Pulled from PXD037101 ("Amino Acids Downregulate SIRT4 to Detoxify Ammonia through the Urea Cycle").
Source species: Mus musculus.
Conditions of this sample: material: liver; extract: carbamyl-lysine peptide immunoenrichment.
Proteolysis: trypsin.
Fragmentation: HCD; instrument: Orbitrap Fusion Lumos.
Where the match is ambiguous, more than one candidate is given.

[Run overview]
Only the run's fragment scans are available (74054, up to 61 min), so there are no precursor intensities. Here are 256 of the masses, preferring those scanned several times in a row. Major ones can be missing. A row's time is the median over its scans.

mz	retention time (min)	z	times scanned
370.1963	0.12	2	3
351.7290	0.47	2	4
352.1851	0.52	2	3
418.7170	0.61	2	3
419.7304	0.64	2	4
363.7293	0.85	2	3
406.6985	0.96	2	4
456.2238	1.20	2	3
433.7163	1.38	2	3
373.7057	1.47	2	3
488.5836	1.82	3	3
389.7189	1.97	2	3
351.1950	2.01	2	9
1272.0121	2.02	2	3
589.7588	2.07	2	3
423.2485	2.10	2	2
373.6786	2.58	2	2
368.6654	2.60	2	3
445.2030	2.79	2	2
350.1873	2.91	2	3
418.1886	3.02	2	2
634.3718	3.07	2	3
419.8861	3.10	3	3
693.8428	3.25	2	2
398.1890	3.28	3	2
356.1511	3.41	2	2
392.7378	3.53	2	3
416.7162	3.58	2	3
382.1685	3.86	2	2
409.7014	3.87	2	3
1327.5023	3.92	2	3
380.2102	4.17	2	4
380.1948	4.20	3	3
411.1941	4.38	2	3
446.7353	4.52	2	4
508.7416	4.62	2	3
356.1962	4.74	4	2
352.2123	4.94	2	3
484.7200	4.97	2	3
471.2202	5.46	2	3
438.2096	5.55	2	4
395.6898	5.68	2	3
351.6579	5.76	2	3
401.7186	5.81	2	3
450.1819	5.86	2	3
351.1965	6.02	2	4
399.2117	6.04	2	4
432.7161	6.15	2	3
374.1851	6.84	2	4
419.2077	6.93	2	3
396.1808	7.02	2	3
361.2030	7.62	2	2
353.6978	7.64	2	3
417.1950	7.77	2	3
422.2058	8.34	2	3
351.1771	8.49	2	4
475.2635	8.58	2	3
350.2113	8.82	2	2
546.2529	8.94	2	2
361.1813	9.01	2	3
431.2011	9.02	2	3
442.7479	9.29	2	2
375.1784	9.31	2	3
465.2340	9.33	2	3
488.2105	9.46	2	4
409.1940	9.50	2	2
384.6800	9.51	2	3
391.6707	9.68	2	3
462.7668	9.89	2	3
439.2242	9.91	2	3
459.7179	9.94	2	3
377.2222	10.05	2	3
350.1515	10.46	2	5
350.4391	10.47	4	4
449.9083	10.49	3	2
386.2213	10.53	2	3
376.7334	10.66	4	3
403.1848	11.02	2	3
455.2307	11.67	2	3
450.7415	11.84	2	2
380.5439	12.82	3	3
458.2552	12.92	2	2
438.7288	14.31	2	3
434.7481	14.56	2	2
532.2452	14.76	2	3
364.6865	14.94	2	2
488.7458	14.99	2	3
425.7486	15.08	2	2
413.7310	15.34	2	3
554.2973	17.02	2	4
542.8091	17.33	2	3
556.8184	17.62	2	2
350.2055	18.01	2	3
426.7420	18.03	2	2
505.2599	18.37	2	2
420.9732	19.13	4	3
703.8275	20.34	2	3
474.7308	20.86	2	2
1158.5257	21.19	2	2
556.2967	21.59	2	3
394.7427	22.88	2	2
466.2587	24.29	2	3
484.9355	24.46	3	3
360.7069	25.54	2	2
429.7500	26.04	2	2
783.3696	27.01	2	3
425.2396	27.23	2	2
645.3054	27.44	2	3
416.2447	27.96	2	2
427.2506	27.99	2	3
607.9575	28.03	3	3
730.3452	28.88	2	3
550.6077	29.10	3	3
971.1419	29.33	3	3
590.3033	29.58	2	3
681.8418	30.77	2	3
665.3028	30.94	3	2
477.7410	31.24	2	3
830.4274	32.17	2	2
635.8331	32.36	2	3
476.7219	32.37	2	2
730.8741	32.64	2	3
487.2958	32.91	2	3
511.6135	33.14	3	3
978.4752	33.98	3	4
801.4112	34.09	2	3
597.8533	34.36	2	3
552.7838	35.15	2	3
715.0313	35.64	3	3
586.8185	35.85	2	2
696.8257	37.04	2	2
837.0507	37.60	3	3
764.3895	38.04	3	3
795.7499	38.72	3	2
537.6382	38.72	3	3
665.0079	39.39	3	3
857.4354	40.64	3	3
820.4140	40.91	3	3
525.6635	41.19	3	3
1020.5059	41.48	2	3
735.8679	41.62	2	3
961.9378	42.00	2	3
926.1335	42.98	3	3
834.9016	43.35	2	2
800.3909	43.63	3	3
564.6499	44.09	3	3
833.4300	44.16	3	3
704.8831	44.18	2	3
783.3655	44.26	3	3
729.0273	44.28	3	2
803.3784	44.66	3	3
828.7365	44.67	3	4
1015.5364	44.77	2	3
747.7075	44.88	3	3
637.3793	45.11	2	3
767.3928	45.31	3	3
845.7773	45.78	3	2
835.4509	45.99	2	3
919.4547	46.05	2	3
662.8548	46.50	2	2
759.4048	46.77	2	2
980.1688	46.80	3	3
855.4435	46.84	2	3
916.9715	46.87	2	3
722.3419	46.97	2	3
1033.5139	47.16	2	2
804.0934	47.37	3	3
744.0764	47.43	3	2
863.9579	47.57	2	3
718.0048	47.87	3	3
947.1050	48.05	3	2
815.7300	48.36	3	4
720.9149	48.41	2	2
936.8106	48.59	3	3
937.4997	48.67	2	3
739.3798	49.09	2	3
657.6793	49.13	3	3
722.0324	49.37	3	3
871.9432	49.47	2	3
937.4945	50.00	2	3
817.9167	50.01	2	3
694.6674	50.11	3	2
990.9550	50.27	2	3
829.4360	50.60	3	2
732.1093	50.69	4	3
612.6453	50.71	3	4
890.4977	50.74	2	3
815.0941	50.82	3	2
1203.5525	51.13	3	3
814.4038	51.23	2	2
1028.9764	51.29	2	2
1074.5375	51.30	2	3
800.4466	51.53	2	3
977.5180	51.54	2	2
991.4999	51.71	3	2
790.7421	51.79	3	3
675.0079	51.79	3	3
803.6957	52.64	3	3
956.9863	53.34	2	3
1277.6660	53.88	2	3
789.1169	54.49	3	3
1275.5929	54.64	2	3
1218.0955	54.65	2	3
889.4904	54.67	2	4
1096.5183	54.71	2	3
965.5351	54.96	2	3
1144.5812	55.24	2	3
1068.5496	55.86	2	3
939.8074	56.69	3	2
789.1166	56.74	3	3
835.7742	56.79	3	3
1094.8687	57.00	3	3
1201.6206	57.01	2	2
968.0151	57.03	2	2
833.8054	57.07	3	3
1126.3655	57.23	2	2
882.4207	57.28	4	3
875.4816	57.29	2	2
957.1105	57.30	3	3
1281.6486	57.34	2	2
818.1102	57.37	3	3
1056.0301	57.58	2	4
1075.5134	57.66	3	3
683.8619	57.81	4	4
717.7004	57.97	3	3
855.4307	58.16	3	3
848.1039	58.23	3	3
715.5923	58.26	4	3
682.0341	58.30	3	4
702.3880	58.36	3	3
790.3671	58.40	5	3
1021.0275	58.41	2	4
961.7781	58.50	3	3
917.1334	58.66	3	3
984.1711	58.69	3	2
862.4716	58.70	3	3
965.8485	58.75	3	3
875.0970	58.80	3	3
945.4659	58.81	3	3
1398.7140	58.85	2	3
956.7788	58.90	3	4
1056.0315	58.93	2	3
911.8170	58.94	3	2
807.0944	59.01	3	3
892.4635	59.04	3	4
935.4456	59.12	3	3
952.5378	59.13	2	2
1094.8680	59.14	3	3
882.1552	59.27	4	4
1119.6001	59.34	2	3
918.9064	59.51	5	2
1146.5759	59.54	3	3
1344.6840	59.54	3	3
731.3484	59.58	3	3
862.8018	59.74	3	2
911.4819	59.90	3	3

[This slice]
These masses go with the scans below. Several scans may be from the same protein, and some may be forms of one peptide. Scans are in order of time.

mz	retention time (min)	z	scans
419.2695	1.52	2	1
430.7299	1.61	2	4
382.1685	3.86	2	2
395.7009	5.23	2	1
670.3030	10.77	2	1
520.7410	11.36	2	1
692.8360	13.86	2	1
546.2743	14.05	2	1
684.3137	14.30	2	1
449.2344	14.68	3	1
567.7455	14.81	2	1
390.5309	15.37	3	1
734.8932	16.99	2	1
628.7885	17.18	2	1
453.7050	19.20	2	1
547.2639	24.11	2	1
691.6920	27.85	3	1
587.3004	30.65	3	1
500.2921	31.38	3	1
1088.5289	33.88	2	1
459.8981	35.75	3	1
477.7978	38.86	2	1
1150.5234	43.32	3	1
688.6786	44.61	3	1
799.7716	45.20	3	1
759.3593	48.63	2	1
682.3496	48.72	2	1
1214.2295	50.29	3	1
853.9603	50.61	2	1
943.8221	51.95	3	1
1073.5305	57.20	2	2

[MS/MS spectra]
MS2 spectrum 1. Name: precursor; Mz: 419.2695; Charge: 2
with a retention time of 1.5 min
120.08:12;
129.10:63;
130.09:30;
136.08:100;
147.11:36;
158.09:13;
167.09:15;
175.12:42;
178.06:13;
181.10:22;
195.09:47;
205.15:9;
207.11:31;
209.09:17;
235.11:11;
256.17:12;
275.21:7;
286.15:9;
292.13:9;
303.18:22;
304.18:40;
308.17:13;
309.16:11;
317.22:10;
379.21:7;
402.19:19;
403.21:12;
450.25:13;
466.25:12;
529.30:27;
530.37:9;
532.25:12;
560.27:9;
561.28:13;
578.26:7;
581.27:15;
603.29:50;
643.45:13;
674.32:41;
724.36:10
Interpreted peaks: y1-H2O (129.10) | y1-NH3 (130.09) | y1 (147.11) | a2 (167.09) | b2 (195.09) | int IAA (256.17) | y2 (275.21) | b3 (308.17) | b4 (379.21) | b5 (450.25) | y5 (530.37) | y6 (643.45)
Top candidate: GHIAALKK [99%]
From: UDP-glucose 4-epimerase (Gale, Q8R059)

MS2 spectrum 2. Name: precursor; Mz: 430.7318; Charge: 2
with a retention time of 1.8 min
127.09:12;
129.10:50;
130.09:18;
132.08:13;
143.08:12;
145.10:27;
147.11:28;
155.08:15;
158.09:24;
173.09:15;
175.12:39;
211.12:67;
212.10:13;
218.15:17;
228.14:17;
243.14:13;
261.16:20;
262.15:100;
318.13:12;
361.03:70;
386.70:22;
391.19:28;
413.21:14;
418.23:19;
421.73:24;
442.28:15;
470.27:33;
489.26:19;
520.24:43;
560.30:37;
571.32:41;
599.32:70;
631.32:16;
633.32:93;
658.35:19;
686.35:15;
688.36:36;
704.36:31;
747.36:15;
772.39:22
Interpreted peaks: y1-NH3 (158.09) | y1 (175.12) | b2-NH3 (211.12) | b2 (228.14) | y2 (262.15) | y6-NH3 2+ (386.70) | y3 (391.19) | precursor-H2O 2+ (421.73) | a4 (442.28) | b4 (470.27) | y4 (520.24) | a5 (571.32) | b5 (599.32) | y5 (633.32) | a6 (658.35) | b6 (686.35) | y6-NH3 (772.39)
Top candidate: ARLEESR [99%]
From: Spectrin beta chain, non-erythrocytic 1 (Sptbn1, Q62261)

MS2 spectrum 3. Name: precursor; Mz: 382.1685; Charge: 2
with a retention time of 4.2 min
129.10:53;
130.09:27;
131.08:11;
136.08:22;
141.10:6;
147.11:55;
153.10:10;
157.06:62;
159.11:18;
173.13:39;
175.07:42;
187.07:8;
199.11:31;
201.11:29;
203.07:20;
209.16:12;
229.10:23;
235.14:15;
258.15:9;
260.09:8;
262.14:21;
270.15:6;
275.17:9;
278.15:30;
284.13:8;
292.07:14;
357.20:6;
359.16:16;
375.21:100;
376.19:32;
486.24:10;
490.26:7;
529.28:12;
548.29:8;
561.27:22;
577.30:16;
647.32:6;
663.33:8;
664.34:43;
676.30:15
Interpreted peaks: y1-H2O (129.10) | y1-NH3 (130.09) | y1 (147.11) | a2 (175.07) | b2 (203.07) | b3 (260.09) | y2 (278.15) | int GEP (284.13) | y3 (375.21) | y4-H2O (486.24) | y5 (561.27) | y6 (676.30)
Top candidate: SDGEPMK [99%]
From: BOS complex subunit NOMO1 (Nomo1, Q6GQT9)

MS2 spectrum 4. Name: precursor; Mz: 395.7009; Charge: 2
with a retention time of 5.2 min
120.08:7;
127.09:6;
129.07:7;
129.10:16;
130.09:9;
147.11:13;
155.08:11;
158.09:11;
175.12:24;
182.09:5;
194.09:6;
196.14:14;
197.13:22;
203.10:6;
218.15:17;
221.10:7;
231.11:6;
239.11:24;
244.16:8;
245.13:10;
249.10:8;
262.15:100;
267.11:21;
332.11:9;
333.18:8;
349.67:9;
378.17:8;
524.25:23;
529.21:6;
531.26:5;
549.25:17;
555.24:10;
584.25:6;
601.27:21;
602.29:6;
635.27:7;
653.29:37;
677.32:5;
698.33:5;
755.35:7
Interpreted peaks: y1-H2O (129.10) | y1-NH3 (130.09) | y1 (147.11) | y2 (218.15) | y3 (333.18) | y5 (549.25) | b5-H2O (555.24)
Top candidate: QISEDAK [75%]
From: Rap guanine nucleotide exchange factor 4 (Rapgef4, Q9EQZ6), if the peptide is right

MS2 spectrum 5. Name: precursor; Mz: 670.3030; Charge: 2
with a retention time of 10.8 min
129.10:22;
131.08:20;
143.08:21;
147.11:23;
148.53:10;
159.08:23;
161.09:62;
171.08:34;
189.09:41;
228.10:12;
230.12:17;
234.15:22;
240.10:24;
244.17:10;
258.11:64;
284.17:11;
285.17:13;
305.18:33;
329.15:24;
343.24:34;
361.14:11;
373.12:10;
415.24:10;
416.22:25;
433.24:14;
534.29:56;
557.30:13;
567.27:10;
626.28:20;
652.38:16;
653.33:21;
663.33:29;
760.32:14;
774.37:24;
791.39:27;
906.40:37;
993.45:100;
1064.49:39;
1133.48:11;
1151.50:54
Interpreted peaks: y1-H2O (129.10) | int SA-CO (131.08) | y1 (147.11) | int SA (159.08) | a2 (161.09) | b2-H2O (171.08) | b2 (189.09) | int TQ (230.12) | y2 (234.15) | b3-H2O (258.11) | y3 (305.18) | b4-H2O (329.15) | y4-NH3 (416.22) | y4 (433.24) | y5 (534.29) | y6 (663.33) | y7-NH3 (774.37) | y7 (791.39) | y8 (906.40) | y9 (993.45) | y10 (1064.49) | y11 (1151.50)
Top candidate: TSSASDQETQASK [99%]
From: Serine/threonine-protein kinase MRCK beta (Cdc42bpb, Q7TT50)

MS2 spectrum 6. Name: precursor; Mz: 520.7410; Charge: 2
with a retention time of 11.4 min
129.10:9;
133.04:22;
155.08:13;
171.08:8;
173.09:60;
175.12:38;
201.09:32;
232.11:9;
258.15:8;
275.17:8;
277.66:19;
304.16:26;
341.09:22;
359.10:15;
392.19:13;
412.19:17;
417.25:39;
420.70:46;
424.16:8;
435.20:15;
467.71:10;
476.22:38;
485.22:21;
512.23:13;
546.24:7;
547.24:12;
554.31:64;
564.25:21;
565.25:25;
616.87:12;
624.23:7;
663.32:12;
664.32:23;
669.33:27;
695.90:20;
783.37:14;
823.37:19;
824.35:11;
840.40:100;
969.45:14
Interpreted peaks: a2 (173.09) | y1 (175.12) | b2 (201.09) | y4 2+ (277.66) | y2 (304.16) | y6 2+ (392.19) | y7-NH3 2+ (412.19) | y3 (417.25) | y7 2+ (420.70) | int GNDH (424.16) | y8-H2O 2+ (476.22) | y8 2+ (485.22) | precursor-NH3 2+ (512.23) | y4 (554.31) | b6 (624.23) | y5 (669.33) | y6 (783.37) | y7-NH3 (823.37) | y7 (840.40) | y8 (969.45)
Top candidate: AEGNDHIER [99%]
From: BOS complex subunit NOMO1 (Nomo1, Q6GQT9)

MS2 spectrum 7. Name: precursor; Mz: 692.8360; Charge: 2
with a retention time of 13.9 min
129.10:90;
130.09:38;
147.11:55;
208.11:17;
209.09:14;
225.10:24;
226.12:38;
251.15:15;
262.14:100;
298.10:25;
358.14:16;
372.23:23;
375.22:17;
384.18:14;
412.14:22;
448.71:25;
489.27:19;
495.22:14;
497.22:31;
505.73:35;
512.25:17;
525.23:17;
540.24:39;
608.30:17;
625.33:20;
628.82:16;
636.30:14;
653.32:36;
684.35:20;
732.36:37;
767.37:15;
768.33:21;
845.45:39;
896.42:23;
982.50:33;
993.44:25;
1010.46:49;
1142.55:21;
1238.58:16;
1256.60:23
Interpreted peaks: y1-NH3 (130.09) | y1 (147.11) | b2-NH3 (226.12) | y2 (262.14) | int C(+57.02)H (298.10) | y3 (375.22) | b6 2+ (384.18) | int NC(+57.02)H (412.14) | b7 2+ (448.71) | y4 (489.27) | b8-NH3 2+ (497.22) | b8 2+ (505.73) | a4 (512.25) | int NC(+57.02)HL (525.23) | b4 (540.24) | a5 (625.33) | b5-NH3 (636.30) | b5 (653.32) | y6 (732.36) | b6 (767.37) | y7 (845.45) | b7 (896.42) | y8 (982.50) | b8-NH3 (993.44) | b8 (1010.46) | y9 (1142.55) | b10 (1238.58) | y10 (1256.60)
Top candidate: KNC(+57.02)HLNENIDK [99%]
From: Isopentenyl-diphosphate Delta-isomerase 1 (Idi1, P58044)

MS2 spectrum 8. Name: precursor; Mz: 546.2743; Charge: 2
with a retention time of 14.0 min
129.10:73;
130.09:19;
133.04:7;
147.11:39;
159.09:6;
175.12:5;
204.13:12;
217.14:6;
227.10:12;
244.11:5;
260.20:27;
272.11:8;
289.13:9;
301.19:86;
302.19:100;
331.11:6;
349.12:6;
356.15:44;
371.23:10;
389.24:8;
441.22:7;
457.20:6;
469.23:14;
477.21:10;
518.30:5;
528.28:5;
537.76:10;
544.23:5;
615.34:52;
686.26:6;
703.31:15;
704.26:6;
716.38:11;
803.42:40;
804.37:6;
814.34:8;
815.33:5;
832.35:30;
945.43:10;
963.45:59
Interpreted peaks: y1-H2O (129.10) | y1-NH3 (130.09) | imm C(cam) (133.04) | y1 (147.11) | int PE (227.10) | y2 (260.20) | b2-NH3 (272.11) | b2 (289.13) | int C(+57.02)ST-H2O (331.11) | int C(+57.02)ST (349.12) | int PEE (356.15) | y3-H2O (371.23) | y3 (389.24) | int TPEE (457.20) | int PEEI (469.23) | b4 (477.21) | precursor-NH3 2+ (537.76) | y5 (615.34) | b6 (703.31) | y6 (716.38) | y7 (803.42) | b7-H2O (814.34) | b7-NH3 (815.33) | b7 (832.35) | b8 (945.43) | y8 (963.45)
Top candidate: KC(+57.02)STPEEIK [99%]
From: Destrin (Dstn, Q9R0P5)

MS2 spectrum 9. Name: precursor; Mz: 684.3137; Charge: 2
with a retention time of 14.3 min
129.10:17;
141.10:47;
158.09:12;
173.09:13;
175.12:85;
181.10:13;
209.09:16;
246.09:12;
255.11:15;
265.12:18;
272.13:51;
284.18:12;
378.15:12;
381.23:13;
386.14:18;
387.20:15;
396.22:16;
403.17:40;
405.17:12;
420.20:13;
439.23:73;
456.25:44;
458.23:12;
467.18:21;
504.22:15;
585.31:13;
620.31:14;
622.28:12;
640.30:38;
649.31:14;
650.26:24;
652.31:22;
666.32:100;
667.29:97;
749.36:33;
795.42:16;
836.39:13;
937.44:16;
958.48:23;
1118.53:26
Interpreted peaks: y1-NH3 (158.09) | a2 (173.09) | y1 (175.12) | y2-H2O (272.13) | y3 (387.20) | y4 (458.23) | y6 (652.31) | y7 (749.36) | y8 (836.39) | y9 (937.44)
Top candidate: AETETSPGHAPDR [98%]
From: Transmembrane protein 51 (Tmem51, Q99LG1)

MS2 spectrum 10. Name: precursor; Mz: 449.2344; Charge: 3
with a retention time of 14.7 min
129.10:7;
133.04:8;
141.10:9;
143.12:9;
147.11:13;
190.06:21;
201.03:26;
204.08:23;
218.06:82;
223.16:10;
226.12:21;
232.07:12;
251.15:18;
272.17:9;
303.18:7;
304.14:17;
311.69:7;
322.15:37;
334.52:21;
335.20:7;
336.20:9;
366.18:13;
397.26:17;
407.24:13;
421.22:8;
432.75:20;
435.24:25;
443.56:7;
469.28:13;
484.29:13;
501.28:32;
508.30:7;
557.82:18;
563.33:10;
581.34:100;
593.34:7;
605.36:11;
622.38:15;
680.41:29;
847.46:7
Interpreted peaks: a1 (133.04) | a2 (204.08) | b2 (232.07) | y2 (272.17) | y5-NH3 2+ (303.18) | y5 2+ (311.69) | y8 3+ (334.52) | y7 2+ (432.75) | precursor-NH3 3+ (443.56) | y8 2+ (501.28) | y4-NH3 (508.30) | y9 2+ (557.82) | y10 2+ (593.34) | y5-NH3 (605.36) | y5 (622.38) | y7-NH3 (847.46)
Top candidate: C(+57.02)ALHNQPPRPR [99%]
From: Ubiquitin-like modifier-activating enzyme 1 (Uba1, Q02053)

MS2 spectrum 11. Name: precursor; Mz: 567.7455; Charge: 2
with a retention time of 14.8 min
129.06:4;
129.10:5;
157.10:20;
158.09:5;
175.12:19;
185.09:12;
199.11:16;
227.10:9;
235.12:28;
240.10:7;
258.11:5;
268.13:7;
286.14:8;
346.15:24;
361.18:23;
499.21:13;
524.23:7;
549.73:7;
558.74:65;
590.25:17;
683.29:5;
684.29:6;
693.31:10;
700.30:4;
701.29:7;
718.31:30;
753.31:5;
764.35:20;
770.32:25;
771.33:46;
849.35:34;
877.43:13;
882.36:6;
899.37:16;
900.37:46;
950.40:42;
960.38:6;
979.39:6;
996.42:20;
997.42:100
Interpreted peaks: a2 (157.10) | y1-NH3 (158.09) | y1 (175.12) | b2 (185.09) | int PT (199.11) | b3-H2O (268.13) | b3 (286.14) | y3 (361.18) | y9 2+ (524.23) | precursor-H2O 2+ (558.74) | y5 (590.25) | y6-H2O (700.30) | y6-NH3 (701.29) | y6 (718.31) | y7 (849.35) | y8 (950.40) | b9 (960.38)
Top candidate: SPTMQNDGER [99%]
From: Solute carrier organic anion transporter family member 1A4 (Slco1a4, Q9EP96)

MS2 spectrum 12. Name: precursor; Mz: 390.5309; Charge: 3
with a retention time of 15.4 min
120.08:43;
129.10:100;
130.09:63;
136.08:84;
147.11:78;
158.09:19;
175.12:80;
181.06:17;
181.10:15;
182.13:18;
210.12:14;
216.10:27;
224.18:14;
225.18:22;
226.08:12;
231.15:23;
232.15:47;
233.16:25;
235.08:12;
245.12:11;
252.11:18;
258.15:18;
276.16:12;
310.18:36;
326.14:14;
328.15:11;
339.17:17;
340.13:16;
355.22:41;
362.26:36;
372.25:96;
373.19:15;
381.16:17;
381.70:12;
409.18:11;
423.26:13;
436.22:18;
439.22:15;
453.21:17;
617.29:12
Interpreted peaks: no ion series assigned
Top candidate: no reliable match

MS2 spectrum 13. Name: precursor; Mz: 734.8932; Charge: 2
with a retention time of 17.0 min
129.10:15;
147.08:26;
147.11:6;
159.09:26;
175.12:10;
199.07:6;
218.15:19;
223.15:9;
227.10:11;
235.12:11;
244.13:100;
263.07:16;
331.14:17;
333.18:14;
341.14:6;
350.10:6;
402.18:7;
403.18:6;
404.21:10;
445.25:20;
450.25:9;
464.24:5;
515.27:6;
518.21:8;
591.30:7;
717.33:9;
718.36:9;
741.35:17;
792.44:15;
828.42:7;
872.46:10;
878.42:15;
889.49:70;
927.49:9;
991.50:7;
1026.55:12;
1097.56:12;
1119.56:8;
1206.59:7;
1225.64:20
Interpreted peaks: y1 (147.08) | y2-NH3 (227.10) | y2 (244.13) | b8 2+ (464.24) | b7 (828.42) | b8 (927.49) | b9 (1026.55) | b11 (1225.64)
Top candidate: KVKDENNVVAQPQ [85%]
From: Zinc-alpha-2-glycoprotein (Azgp1, Q64726)

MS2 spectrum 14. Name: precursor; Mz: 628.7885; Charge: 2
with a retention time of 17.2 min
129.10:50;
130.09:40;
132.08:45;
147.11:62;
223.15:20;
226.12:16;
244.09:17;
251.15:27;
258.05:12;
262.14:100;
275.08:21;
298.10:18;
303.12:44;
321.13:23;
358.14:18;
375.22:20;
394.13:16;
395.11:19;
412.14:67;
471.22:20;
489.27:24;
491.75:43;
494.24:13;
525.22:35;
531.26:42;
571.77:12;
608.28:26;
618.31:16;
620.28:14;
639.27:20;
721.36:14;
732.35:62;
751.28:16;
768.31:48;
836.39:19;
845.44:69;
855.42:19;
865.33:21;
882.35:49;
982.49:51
Against scan 7, this peptide measures about 128.10 Da lighter. Shared peaks include scan 7's y1, y2, y3, y4, y6, y7 and y8. Shifted by that mass: scan 7's b4 to 412.14 (b3 here), b5 to 525.22 (b4 here), b6 to 639.27 (b5 here), b7 to 768.31 (b6 here), b8 to 882.35 (b7 here).
Interpreted peaks: y1-H2O (129.10) | y1-NH3 (130.09) | y1 (147.11) | int HL-CO (223.15) | int NE (244.09) | int HL (251.15) | b2-NH3 (258.05) | y2 (262.14) | b2 (275.08) | int C(+57.02)H (298.10) | int NEN (358.14) | y3 (375.22) | b3-H2O (394.13) | b3-NH3 (395.11) | b3 (412.14) | int LNEN (471.22) | y4 (489.27) | y8 2+ (491.75) | int HLNE (494.24) | b4 (525.22) | y9 2+ (571.77) | y5 (618.31) | precursor-NH3 2+ (620.28) | b5 (639.27) | y6 (732.35) | b6-NH3 (751.28) | b6 (768.31) | y7 (845.44) | b7-NH3 (865.33) | b7 (882.35) | y8 (982.49)
Top candidate: NC(+57.02)HLNENIDK [99%]
From: Isopentenyl-diphosphate Delta-isomerase 1 (Idi1, P58044)

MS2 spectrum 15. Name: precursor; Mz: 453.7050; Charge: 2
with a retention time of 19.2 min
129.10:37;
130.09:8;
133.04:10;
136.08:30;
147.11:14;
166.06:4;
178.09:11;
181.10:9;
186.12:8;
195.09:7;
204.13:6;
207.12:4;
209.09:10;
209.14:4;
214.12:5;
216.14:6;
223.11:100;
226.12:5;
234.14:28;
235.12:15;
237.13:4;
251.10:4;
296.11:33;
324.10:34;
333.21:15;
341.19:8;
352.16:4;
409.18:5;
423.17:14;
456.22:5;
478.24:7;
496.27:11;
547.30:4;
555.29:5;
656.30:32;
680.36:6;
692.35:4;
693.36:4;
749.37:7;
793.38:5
Interpreted peaks: y1-H2O (129.10) | y1-NH3 (130.09) | imm C(cam) (133.04) | imm Y (136.08) | y1 (147.11) | y2-H2O (216.14) | a2 (223.11) | y2 (234.14) | b2 (251.10) | int YC(+57.02)-CO (296.11) | int YC(+57.02) (324.10) | y3 (333.21) | int C(+57.02)YV (423.17) | y4 (496.27) | y5 (656.30)
Top candidate: SYC(+57.02)YVSK [99%]
From: Isopentenyl-diphosphate Delta-isomerase 1 (Idi1, P58044)
Looks chimeric with: DKPHVNVGTIGHVDHGK [z=4] - y2 (204.13) | y3 (341.19) | y4 (456.22) | b4 (478.24) | y5 (555.29) | y6 (692.35) | y7 (749.37)

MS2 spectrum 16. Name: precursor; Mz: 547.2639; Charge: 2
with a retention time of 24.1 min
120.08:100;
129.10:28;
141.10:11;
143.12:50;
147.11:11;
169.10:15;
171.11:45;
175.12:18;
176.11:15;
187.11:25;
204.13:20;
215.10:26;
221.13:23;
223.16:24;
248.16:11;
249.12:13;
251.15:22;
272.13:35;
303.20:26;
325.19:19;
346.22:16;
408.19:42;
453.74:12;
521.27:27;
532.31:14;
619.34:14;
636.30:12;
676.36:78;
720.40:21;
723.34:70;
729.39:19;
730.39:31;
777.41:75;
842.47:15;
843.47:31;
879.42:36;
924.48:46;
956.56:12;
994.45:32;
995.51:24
Interpreted peaks: y1-H2O (129.10) | y1 (147.11) | a2 (187.11) | b2 (215.10) | y2 (248.16) | b3 (272.13) | y3 (408.19) | y4 (521.27) | y5 (636.30) | y6 (723.34) | y8 (879.42) | y9 (994.45)
Top candidate: VDGVSDIC(+57.02)TK [99%]
From: BOS complex subunit NOMO1 (Nomo1, Q6GQT9)
Looks chimeric with: VAFTGSTQVGK [z=2] - b2 (171.11) | y2 (204.13) | y3 (303.20) | y5 (532.31) | y6 (619.34) | y7 (676.36) | y8 (777.41) | y9 (924.48) | y10 (995.51)

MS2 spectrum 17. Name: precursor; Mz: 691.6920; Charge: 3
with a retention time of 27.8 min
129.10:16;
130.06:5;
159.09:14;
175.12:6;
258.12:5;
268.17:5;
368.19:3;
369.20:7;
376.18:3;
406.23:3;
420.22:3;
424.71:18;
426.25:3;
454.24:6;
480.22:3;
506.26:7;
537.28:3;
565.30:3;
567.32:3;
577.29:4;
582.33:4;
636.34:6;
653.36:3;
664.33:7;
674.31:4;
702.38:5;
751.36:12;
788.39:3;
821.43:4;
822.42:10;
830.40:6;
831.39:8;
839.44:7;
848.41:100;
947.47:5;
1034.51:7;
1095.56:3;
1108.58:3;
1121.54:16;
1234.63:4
Interpreted peaks: imm W (159.09) | y1 (175.12) | int AW (258.12) | int PVA (268.17) | b3-H2O (368.19) | y3 (369.20) | y7 2+ (376.18) | b7 2+ (420.22) | y8 2+ (424.71) | int PVAW (454.24) | int PSSAH (480.22) | y4 (506.26) | b5-NH3 (565.30) | y5 (577.29) | b5 (582.33) | b6-NH3 (636.34) | b6 (653.36) | y6 (664.33) | y7 (751.36) | b7-H2O (821.43) | b7-NH3 (822.42) | y8-H2O (830.40) | y8-NH3 (831.39) | b7 (839.44) | y8 (848.41) | y9 (947.47) | y10 (1034.51) | b10-H2O (1108.58) | y11 (1121.54) | y12 (1234.63)
Top candidate: QEKPVAWLSSVPSSAHGHR [99%]
From: a variant or close relative of Antigen-presenting glycoprotein CD1d1 (Cd1d1, P11609)

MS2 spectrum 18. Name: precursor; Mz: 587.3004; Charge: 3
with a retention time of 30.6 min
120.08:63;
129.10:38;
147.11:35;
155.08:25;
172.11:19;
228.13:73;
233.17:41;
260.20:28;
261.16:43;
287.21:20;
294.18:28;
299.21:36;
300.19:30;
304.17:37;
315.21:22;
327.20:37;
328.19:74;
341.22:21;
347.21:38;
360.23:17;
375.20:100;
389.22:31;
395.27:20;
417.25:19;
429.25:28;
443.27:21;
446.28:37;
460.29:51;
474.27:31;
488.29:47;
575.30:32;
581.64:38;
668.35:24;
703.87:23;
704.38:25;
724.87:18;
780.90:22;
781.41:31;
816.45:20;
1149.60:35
Interpreted peaks: no ion series assigned
Top candidate: no reliable match

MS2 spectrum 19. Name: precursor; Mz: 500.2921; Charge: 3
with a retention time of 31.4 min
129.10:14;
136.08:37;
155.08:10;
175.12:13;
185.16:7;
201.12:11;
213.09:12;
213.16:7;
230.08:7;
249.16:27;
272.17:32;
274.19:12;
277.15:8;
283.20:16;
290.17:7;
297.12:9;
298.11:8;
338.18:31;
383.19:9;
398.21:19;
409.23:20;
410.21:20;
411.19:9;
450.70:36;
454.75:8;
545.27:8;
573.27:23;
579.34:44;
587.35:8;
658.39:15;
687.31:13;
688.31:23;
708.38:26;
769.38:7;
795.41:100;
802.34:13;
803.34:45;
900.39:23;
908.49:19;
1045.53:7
Interpreted peaks: y1-H2O (129.10) | imm Y (136.08) | y6 (769.38) | y8 (1045.53)
Top candidate: KLVLYLEHNLEK [60%] or LDIEDREIKLVR [10%]
From: Prosaposin (Psap, Q61207), if the peptide is right
Looks chimeric with: QADLYISEGLHPR [z=3] - y1 (175.12) | y2 (272.17) | y3 (409.23) | y5 (579.34) | y6 (708.38) | y7 (795.41) | y8 (908.49)

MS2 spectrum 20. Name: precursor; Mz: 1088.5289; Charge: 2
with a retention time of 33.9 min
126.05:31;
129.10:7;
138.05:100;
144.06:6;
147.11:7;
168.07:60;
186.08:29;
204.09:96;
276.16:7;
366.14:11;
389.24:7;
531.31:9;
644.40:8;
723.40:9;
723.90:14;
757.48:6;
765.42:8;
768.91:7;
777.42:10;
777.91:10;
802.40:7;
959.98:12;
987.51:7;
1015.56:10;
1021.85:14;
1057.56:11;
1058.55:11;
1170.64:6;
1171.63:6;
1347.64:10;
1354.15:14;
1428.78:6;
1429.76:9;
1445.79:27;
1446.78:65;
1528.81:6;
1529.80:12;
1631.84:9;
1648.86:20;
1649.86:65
Interpreted peaks: y1-H2O (129.10) | oxonium HexNAc fragment (138.05) | oxonium HexNAc fragment (144.06) | y1 (147.11) | oxonium HexNAc-2H2O (168.07) | oxonium HexNAc-H2O (186.08) | oxonium HexNAc (204.09) | y2 (276.16) | oxonium HexHexNAc (366.14) | y3 (389.24) | y5 (531.31) | y6 (644.40) | Y0 2+ (723.40) | Y0 2+ M+1 (723.90) | y7 (757.48) | b7 (802.40) | y9 (1015.56) | b10 (1057.56) | b11 (1170.64) | Y0 (1445.79) | Y1 (1648.86)
Top candidate: N(+730.26)STKEEILAALEK [90%]
From: Prosaposin (Psap, Q61207)

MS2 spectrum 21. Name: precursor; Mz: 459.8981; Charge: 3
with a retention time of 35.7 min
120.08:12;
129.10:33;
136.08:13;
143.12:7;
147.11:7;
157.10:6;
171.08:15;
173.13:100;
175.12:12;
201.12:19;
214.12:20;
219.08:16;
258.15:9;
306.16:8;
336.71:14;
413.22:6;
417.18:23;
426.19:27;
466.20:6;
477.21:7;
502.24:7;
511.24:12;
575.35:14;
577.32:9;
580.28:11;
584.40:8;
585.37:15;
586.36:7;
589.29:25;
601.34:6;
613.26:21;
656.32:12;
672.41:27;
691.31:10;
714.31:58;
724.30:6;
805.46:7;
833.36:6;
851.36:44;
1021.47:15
Interpreted peaks: imm F (120.08) | int GV-CO (129.10) | int GV (157.10) | a2 (173.13) | y1 (175.12) | b2 (201.12) | int GVG (214.12) | b3 (258.15) | y2 (306.16) | y6-H2O 2+ (417.18) | y6 2+ (426.19) | y3 (466.20) | y8-H2O 2+ (502.24) | y8 2+ (511.24) | y10-H2O 2+ (580.28) | y10 2+ (589.29) | y4 (613.26) | y5 (714.31) | y6-H2O (833.36) | y6 (851.36) | y8 (1021.47)
Top candidate: SLGVGLHTFC(+57.02)MR [99%]
From: Solute carrier organic anion transporter family member 1A4 (Slco1a4, Q9EP96)

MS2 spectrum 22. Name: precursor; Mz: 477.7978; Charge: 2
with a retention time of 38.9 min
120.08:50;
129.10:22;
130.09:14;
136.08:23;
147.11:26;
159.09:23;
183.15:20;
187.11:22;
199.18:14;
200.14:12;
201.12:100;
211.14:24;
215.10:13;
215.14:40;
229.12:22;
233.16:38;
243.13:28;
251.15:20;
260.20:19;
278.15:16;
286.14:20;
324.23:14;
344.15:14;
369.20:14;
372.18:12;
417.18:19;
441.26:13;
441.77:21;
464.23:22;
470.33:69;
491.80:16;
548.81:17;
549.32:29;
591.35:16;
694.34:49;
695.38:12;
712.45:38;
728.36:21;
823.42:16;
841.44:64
Interpreted peaks: no ion series assigned
Top candidate: no peptide assigned

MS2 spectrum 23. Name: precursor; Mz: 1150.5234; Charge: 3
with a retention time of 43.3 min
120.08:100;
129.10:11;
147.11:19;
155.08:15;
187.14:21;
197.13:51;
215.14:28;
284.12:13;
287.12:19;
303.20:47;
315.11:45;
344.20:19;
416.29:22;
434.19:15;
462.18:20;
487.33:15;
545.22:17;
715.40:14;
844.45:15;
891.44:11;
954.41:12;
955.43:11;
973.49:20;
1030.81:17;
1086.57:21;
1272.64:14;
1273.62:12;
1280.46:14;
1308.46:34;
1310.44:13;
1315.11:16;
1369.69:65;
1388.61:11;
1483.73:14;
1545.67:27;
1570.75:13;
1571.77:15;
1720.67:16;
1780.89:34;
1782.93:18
Interpreted peaks: imm F (120.08) | y1-H2O (129.10) | y1 (147.11) | int PG (155.08) | a2 (187.14) | b2-H2O (197.13) | b2 (215.14) | int PGE (284.12) | y3 (303.20) | int PGC(+57.02) (315.11) | b3-H2O (344.20) | y4 (416.29) | y5 (487.33) | y7 (715.40) | y8 (844.45) | y9 (973.49) | y10 (1086.57) | y12 (1272.64) | y13 (1369.69) | y14 (1483.73) | y15 (1570.75) | y17 (1780.89)
Top candidate: ITFPGC(+57.02)FTNSC(+57.02)C(+57.02)SHPLSNPGELEENNAIGVK [90%]
From: Isopentenyl-diphosphate Delta-isomerase 1 (Idi1, P58044)

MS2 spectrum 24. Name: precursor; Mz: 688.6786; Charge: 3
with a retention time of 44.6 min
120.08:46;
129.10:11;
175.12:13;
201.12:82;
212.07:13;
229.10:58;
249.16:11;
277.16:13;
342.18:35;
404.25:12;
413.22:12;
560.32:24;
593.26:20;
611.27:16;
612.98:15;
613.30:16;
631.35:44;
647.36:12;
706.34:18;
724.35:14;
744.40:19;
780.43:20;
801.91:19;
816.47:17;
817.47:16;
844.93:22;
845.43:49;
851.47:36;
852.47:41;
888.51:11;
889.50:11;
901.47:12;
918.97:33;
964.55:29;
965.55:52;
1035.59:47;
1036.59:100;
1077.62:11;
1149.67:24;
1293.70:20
Interpreted peaks: imm F (120.08) | y1 (175.12) | a2 (201.12) | y5 (560.32) | y6 (631.35) | y7 (816.47) | y15 2+ (844.93)
Top candidate: DLFSDGHSEFLK(+57.02)AASNLR [40%]
From: Protein disulfide-isomerase A3 (Pdia3, P27773), if the peptide is right

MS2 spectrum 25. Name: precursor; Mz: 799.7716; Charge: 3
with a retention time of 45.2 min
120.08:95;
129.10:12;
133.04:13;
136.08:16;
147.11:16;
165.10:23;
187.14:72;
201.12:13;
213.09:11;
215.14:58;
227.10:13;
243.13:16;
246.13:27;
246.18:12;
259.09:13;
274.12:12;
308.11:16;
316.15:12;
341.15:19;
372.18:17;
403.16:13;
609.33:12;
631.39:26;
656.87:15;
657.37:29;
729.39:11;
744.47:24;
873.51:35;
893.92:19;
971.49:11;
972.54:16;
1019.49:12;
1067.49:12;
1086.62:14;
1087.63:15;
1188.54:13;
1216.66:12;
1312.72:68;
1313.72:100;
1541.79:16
Interpreted peaks: a2 (187.14) | b2 (215.14) | int TVD (316.15) | int PEN (341.15) | y5 (631.39) | y11 2+ (656.87) | b6 (657.37) | y6 (744.47) | y7 (873.51) | y9 (1086.62) | y9 M+1 (1087.63) | y11 (1312.72) | y11 M+1 (1313.72)
Top candidate: TILSNQTVDIPENVEITLK(+57.02)GR [35%]
From: Large ribosomal subunit protein uL6 (Rpl9, P51410), if the peptide is right

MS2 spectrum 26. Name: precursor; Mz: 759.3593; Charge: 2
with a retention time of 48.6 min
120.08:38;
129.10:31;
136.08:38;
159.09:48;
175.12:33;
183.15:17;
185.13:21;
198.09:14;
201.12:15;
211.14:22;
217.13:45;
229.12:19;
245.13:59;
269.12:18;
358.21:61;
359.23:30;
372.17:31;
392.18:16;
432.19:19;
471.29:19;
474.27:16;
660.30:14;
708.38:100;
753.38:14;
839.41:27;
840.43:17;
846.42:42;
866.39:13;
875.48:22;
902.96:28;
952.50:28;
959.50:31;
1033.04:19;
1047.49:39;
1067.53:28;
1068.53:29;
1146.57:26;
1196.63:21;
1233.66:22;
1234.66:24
Interpreted peaks: y1-H2O (129.10) | imm Y (136.08) | imm W (159.09) | b3 (372.17) | y6 (753.38) | y8 (1047.49) | y9 (1146.57)
Top candidate: NAWVYMLDNYTK [90%]
From: Methylsterol monooxygenase 1 (Msmo1, Q9CRA4)

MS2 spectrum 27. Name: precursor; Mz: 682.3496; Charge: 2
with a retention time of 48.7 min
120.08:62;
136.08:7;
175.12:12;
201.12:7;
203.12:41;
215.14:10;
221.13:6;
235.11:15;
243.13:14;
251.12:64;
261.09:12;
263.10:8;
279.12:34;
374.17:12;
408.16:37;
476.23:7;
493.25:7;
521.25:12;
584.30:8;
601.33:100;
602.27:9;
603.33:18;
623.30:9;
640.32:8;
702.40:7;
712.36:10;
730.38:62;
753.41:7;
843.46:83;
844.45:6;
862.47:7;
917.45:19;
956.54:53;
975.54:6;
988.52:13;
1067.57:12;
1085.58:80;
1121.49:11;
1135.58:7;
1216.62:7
Interpreted peaks: imm F (120.08) | y1 (175.12) | int LS (201.12) | int EL-CO (215.14) | int EL (243.13) | a2 (251.12) | int ME (261.09) | b2 (279.12) | int MEL (374.17) | b3 (408.16) | a4 (493.25) | b4 (521.25) | y5-NH3 (584.30) | y5 (601.33) | y6-H2O (712.36) | y6 (730.38) | y7 (843.46) | y8 (956.54) | y9-H2O (1067.57) | y9 (1085.58) | y10 (1216.62)
Top candidate: FMELLEPLSER [99%]
From: Spectrin beta chain, non-erythrocytic 1 (Sptbn1, Q62261)

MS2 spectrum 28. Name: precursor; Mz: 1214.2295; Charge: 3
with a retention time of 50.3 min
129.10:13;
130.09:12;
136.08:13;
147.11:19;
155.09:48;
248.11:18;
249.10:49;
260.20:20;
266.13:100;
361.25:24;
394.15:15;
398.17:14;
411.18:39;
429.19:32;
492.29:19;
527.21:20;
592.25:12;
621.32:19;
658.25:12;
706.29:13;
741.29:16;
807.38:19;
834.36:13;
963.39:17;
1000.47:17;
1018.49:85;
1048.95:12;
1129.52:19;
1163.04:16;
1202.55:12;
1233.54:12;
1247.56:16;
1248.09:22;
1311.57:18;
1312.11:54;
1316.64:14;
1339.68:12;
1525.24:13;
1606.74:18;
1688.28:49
Interpreted peaks: y1-H2O (129.10) | y1-NH3 (130.09) | imm Y (136.08) | y1 (147.11) | b2-H2O (248.11) | b2-NH3 (249.10) | y2 (260.20) | b2 (266.13) | y3 (361.25) | int PNGE (398.17) | b3-H2O (411.18) | b3 (429.19) | y4 (492.29) | b4 (592.25) | y5 (621.32) | int PNGEEM (658.25) | b5 (706.29) | y7 (807.38) | b6 (834.36) | b7 (963.39) | y9-H2O (1000.47) | y9 (1018.49) | b15 2+ (1048.95) | y10-NH3 (1129.52) | b17 2+ (1163.04) | b19 2+ (1248.09) | b20 2+ (1312.11) | y12 (1316.64) | y25 2+ (1525.24) | y26 2+ (1606.74) | y27 2+ (1688.28)
Top candidate: HQYYNQEWTLWDRFEVQ(+0.98)GLQPNGEEMTLK [90%]
From: Ubiquitin-like modifier-activating enzyme 1 (Uba1, Q02053)

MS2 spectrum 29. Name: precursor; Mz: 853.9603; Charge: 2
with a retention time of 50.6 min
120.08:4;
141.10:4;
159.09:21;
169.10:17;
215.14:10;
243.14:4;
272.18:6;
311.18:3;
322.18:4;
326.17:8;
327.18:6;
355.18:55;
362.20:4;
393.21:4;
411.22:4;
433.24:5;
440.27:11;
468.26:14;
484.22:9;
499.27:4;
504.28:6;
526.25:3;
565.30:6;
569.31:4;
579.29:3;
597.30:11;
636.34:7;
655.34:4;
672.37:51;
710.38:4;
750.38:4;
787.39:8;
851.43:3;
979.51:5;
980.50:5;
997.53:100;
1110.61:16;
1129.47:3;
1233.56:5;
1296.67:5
Interpreted peaks: int PA-CO (141.10) | imm W (159.09) | int PA (169.10) | a2 (215.14) | b2 (243.14) | b3-H2O (322.18) | int PLD (326.17) | int PAW (355.18) | y3 (362.20) | b4-H2O (393.21) | b4 (411.22) | y4 (433.24) | int IPAW (468.26) | y10 2+ (499.27) | y5 (504.28) | int PLDPAA (565.30) | a5 (569.31) | b5-H2O (579.29) | b5 (597.30) | y7-NH3 (655.34) | y7 (672.37) | b6 (710.38) | y8 (787.39) | y10-H2O (979.51) | y10-NH3 (980.50) | y10 (997.53) | y11 (1110.61) | y12 (1296.67)
Top candidate: EIPAWIPLDPAAANTK [99%]
From: Zinc-alpha-2-glycoprotein (Azgp1, Q64726)

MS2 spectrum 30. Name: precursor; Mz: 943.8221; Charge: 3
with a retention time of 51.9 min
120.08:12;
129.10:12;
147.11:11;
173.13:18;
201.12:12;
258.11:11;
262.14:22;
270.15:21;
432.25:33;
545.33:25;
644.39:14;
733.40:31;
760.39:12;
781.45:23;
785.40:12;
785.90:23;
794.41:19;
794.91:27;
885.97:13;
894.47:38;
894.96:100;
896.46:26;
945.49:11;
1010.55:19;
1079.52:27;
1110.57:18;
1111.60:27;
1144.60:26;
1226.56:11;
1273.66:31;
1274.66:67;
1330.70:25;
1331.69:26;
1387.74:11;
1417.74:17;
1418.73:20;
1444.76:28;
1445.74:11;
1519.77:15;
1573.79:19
Interpreted peaks: y1-H2O (129.10) | y1 (147.11) | a2 (173.13) | b2 (201.12) | y13-H2O 2+ (785.40) | y13-NH3 2+ (785.90) | y13 2+ (794.41) | y13 2+ M+1 (794.91)
Top candidate: TVVTEAGN(+0.98)LLKDNATQEEILHYLEK [20%] or TVVTEAGNLLKDN(+0.98)ATQEEILHYLEK [10%]
From: Prosaposin (Psap, Q61207), if the peptide is right

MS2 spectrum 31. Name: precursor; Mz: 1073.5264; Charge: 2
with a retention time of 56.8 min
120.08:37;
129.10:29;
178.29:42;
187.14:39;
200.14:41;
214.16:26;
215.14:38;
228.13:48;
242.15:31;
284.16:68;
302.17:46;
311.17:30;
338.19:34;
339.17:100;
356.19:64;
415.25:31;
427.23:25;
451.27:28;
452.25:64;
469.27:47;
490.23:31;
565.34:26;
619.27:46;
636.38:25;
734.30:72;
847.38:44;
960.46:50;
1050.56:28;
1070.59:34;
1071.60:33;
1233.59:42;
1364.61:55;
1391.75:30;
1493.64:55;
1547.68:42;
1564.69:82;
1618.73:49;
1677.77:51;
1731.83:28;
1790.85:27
Interpreted peaks: y1-H2O (129.10) | a2 (200.14) | b2 (228.13) | int QL (242.15) | b3-H2O (338.19) | b3-NH3 (339.17) | b3 (356.19) | b4-H2O (451.27) | b4-NH3 (452.25) | b4 (469.27) | y4 (490.23) | b5-NH3 (565.34) | y5 (619.27) | b6-NH3 (636.38) | y6 (734.30) | y7 (847.38) | y8 (960.46) | y10 (1233.59) | y11 (1364.61) | y12 (1493.64) | y13-NH3 (1547.68) | y13 (1564.69) | y14 (1677.77) | y15 (1790.85)
Top candidate: QVQLLAEMC(+57.02)ILIDENDNK [99%]
From: Isopentenyl-diphosphate Delta-isomerase 1 (Idi1, P58044)

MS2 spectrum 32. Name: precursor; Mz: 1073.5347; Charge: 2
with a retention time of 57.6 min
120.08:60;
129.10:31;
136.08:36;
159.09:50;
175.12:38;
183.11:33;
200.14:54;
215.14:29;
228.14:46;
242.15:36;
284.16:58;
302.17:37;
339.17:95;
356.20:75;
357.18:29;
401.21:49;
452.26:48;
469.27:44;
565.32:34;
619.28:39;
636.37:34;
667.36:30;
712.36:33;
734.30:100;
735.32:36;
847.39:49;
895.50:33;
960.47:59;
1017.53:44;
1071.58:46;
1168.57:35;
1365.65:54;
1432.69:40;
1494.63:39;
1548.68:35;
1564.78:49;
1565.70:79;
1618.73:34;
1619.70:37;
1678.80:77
Same precursor as scan 31. The peaks in common include scan 31's b2, b3, b4, y5, y6, y7 and y8.
Interpreted peaks: a2 (200.14) | b2 (228.14) | b3-NH3 (339.17) | b3 (356.20) | b4-NH3 (452.26) | b4 (469.27) | y5 (619.28) | b6-NH3 (636.37) | y6 (734.30) | y7 (847.39) | b8-H2O (895.50) | y8 (960.47)
Top candidate: QVQLLAEMC(+57.02)ILIDENDNK [90%]
From: Isopentenyl-diphosphate Delta-isomerase 1 (Idi1, P58044)

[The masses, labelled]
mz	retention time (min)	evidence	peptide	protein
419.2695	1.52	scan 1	GHIAALKK	Gale
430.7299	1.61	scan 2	ARLEESR	Sptbn1
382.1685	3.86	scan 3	SDGEPMK	Nomo1
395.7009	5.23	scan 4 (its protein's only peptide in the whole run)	QISEDAK (uncertain)	Rapgef4, if the peptide is right (rests on one peptide)
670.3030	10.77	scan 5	TSSASDQETQASK	Cdc42bpb
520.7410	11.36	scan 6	AEGNDHIER	Nomo1
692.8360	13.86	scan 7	KNC(+57.02)HLNENIDK	Idi1
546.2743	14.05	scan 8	KC(+57.02)STPEEIK	Dstn
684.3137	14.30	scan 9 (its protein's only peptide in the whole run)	AETETSPGHAPDR	Tmem51 (rests on one peptide)
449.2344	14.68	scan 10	C(+57.02)ALHNQPPRPR	Uba1
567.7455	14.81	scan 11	SPTMQNDGER	Slco1a4
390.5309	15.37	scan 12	unknown	-
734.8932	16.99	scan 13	KVKDENNVVAQPQ	Azgp1
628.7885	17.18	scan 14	NC(+57.02)HLNENIDK	Idi1
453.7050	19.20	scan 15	SYC(+57.02)YVSK	Idi1
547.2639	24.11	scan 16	VDGVSDIC(+57.02)TK	Nomo1
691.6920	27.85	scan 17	QEKPVAWLSSVPSSAHGHR	a variant or close relative of Cd1d1
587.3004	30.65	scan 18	unknown	-
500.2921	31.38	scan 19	KLVLYLEHNLEK (uncertain)	Psap, if the peptide is right
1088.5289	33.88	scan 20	N(+730.26)STKEEILAALEK	Psap
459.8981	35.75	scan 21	SLGVGLHTFC(+57.02)MR	Slco1a4
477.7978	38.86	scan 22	unknown	-
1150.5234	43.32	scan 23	ITFPGC(+57.02)FTNSC(+57.02)C(+57.02)SHPLSNPGELEENNAIGVK	Idi1
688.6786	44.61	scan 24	DLFSDGHSEFLK(+57.02)AASNLR (only a guess)	Pdia3, if the peptide is right
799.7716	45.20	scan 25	TILSNQTVDIPENVEITLK(+57.02)GR (only a guess)	Rpl9, if the peptide is right
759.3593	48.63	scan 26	NAWVYMLDNYTK	Msmo1
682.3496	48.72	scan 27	FMELLEPLSER	Sptbn1
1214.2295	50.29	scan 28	HQYYNQEWTLWDRFEVQ(+0.98)GLQPNGEEMTLK	Uba1
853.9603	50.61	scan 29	EIPAWIPLDPAAANTK	Azgp1
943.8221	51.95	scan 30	TVVTEAGN(+0.98)LLKDNATQEEILHYLEK (only a guess)	Psap, if the peptide is right
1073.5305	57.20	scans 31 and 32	QVQLLAEMC(+57.02)ILIDENDNK	Idi1

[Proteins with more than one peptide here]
- Scans 2 and 27: 2 peptides of Spectrin beta chain, non-erythrocytic 1 (Sptbn1, Q62261). These scans cover residues 632-638 and 1467-1477 of its 2363 residues.
- Scans 3, 6 and 16: 3 peptides of BOS complex subunit NOMO1 (Nomo1, Q6GQT9). These scans cover residues 101-110, 217-223 and 1012-1020 of its 1214 residues.
- Scans 7, 14, 15, 23, 31 and 32: 5 peptides of Isopentenyl-diphosphate Delta-isomerase 1 (Idi1, P58044). These scans cover residues 13-30, 37-47, 75-105 and 170-176 of its 227 residues.
- Scans 10 and 28: 2 peptides of Ubiquitin-like modifier-activating enzyme 1 (Uba1, Q02053). These scans cover residues 340-350 and 945-973 of its 1058 residues.
- Scans 11 and 21: 2 peptides of Solute carrier organic anion transporter family member 1A4 (Slco1a4, Q9EP96). These scans cover residues 545-556 and 657-666 of its 670 residues.
- Scans 13 and 29: 2 peptides of Zinc-alpha-2-glycoprotein (Azgp1, Q64726). These scans cover residues 145-160 and 295-307 of its 307 residues.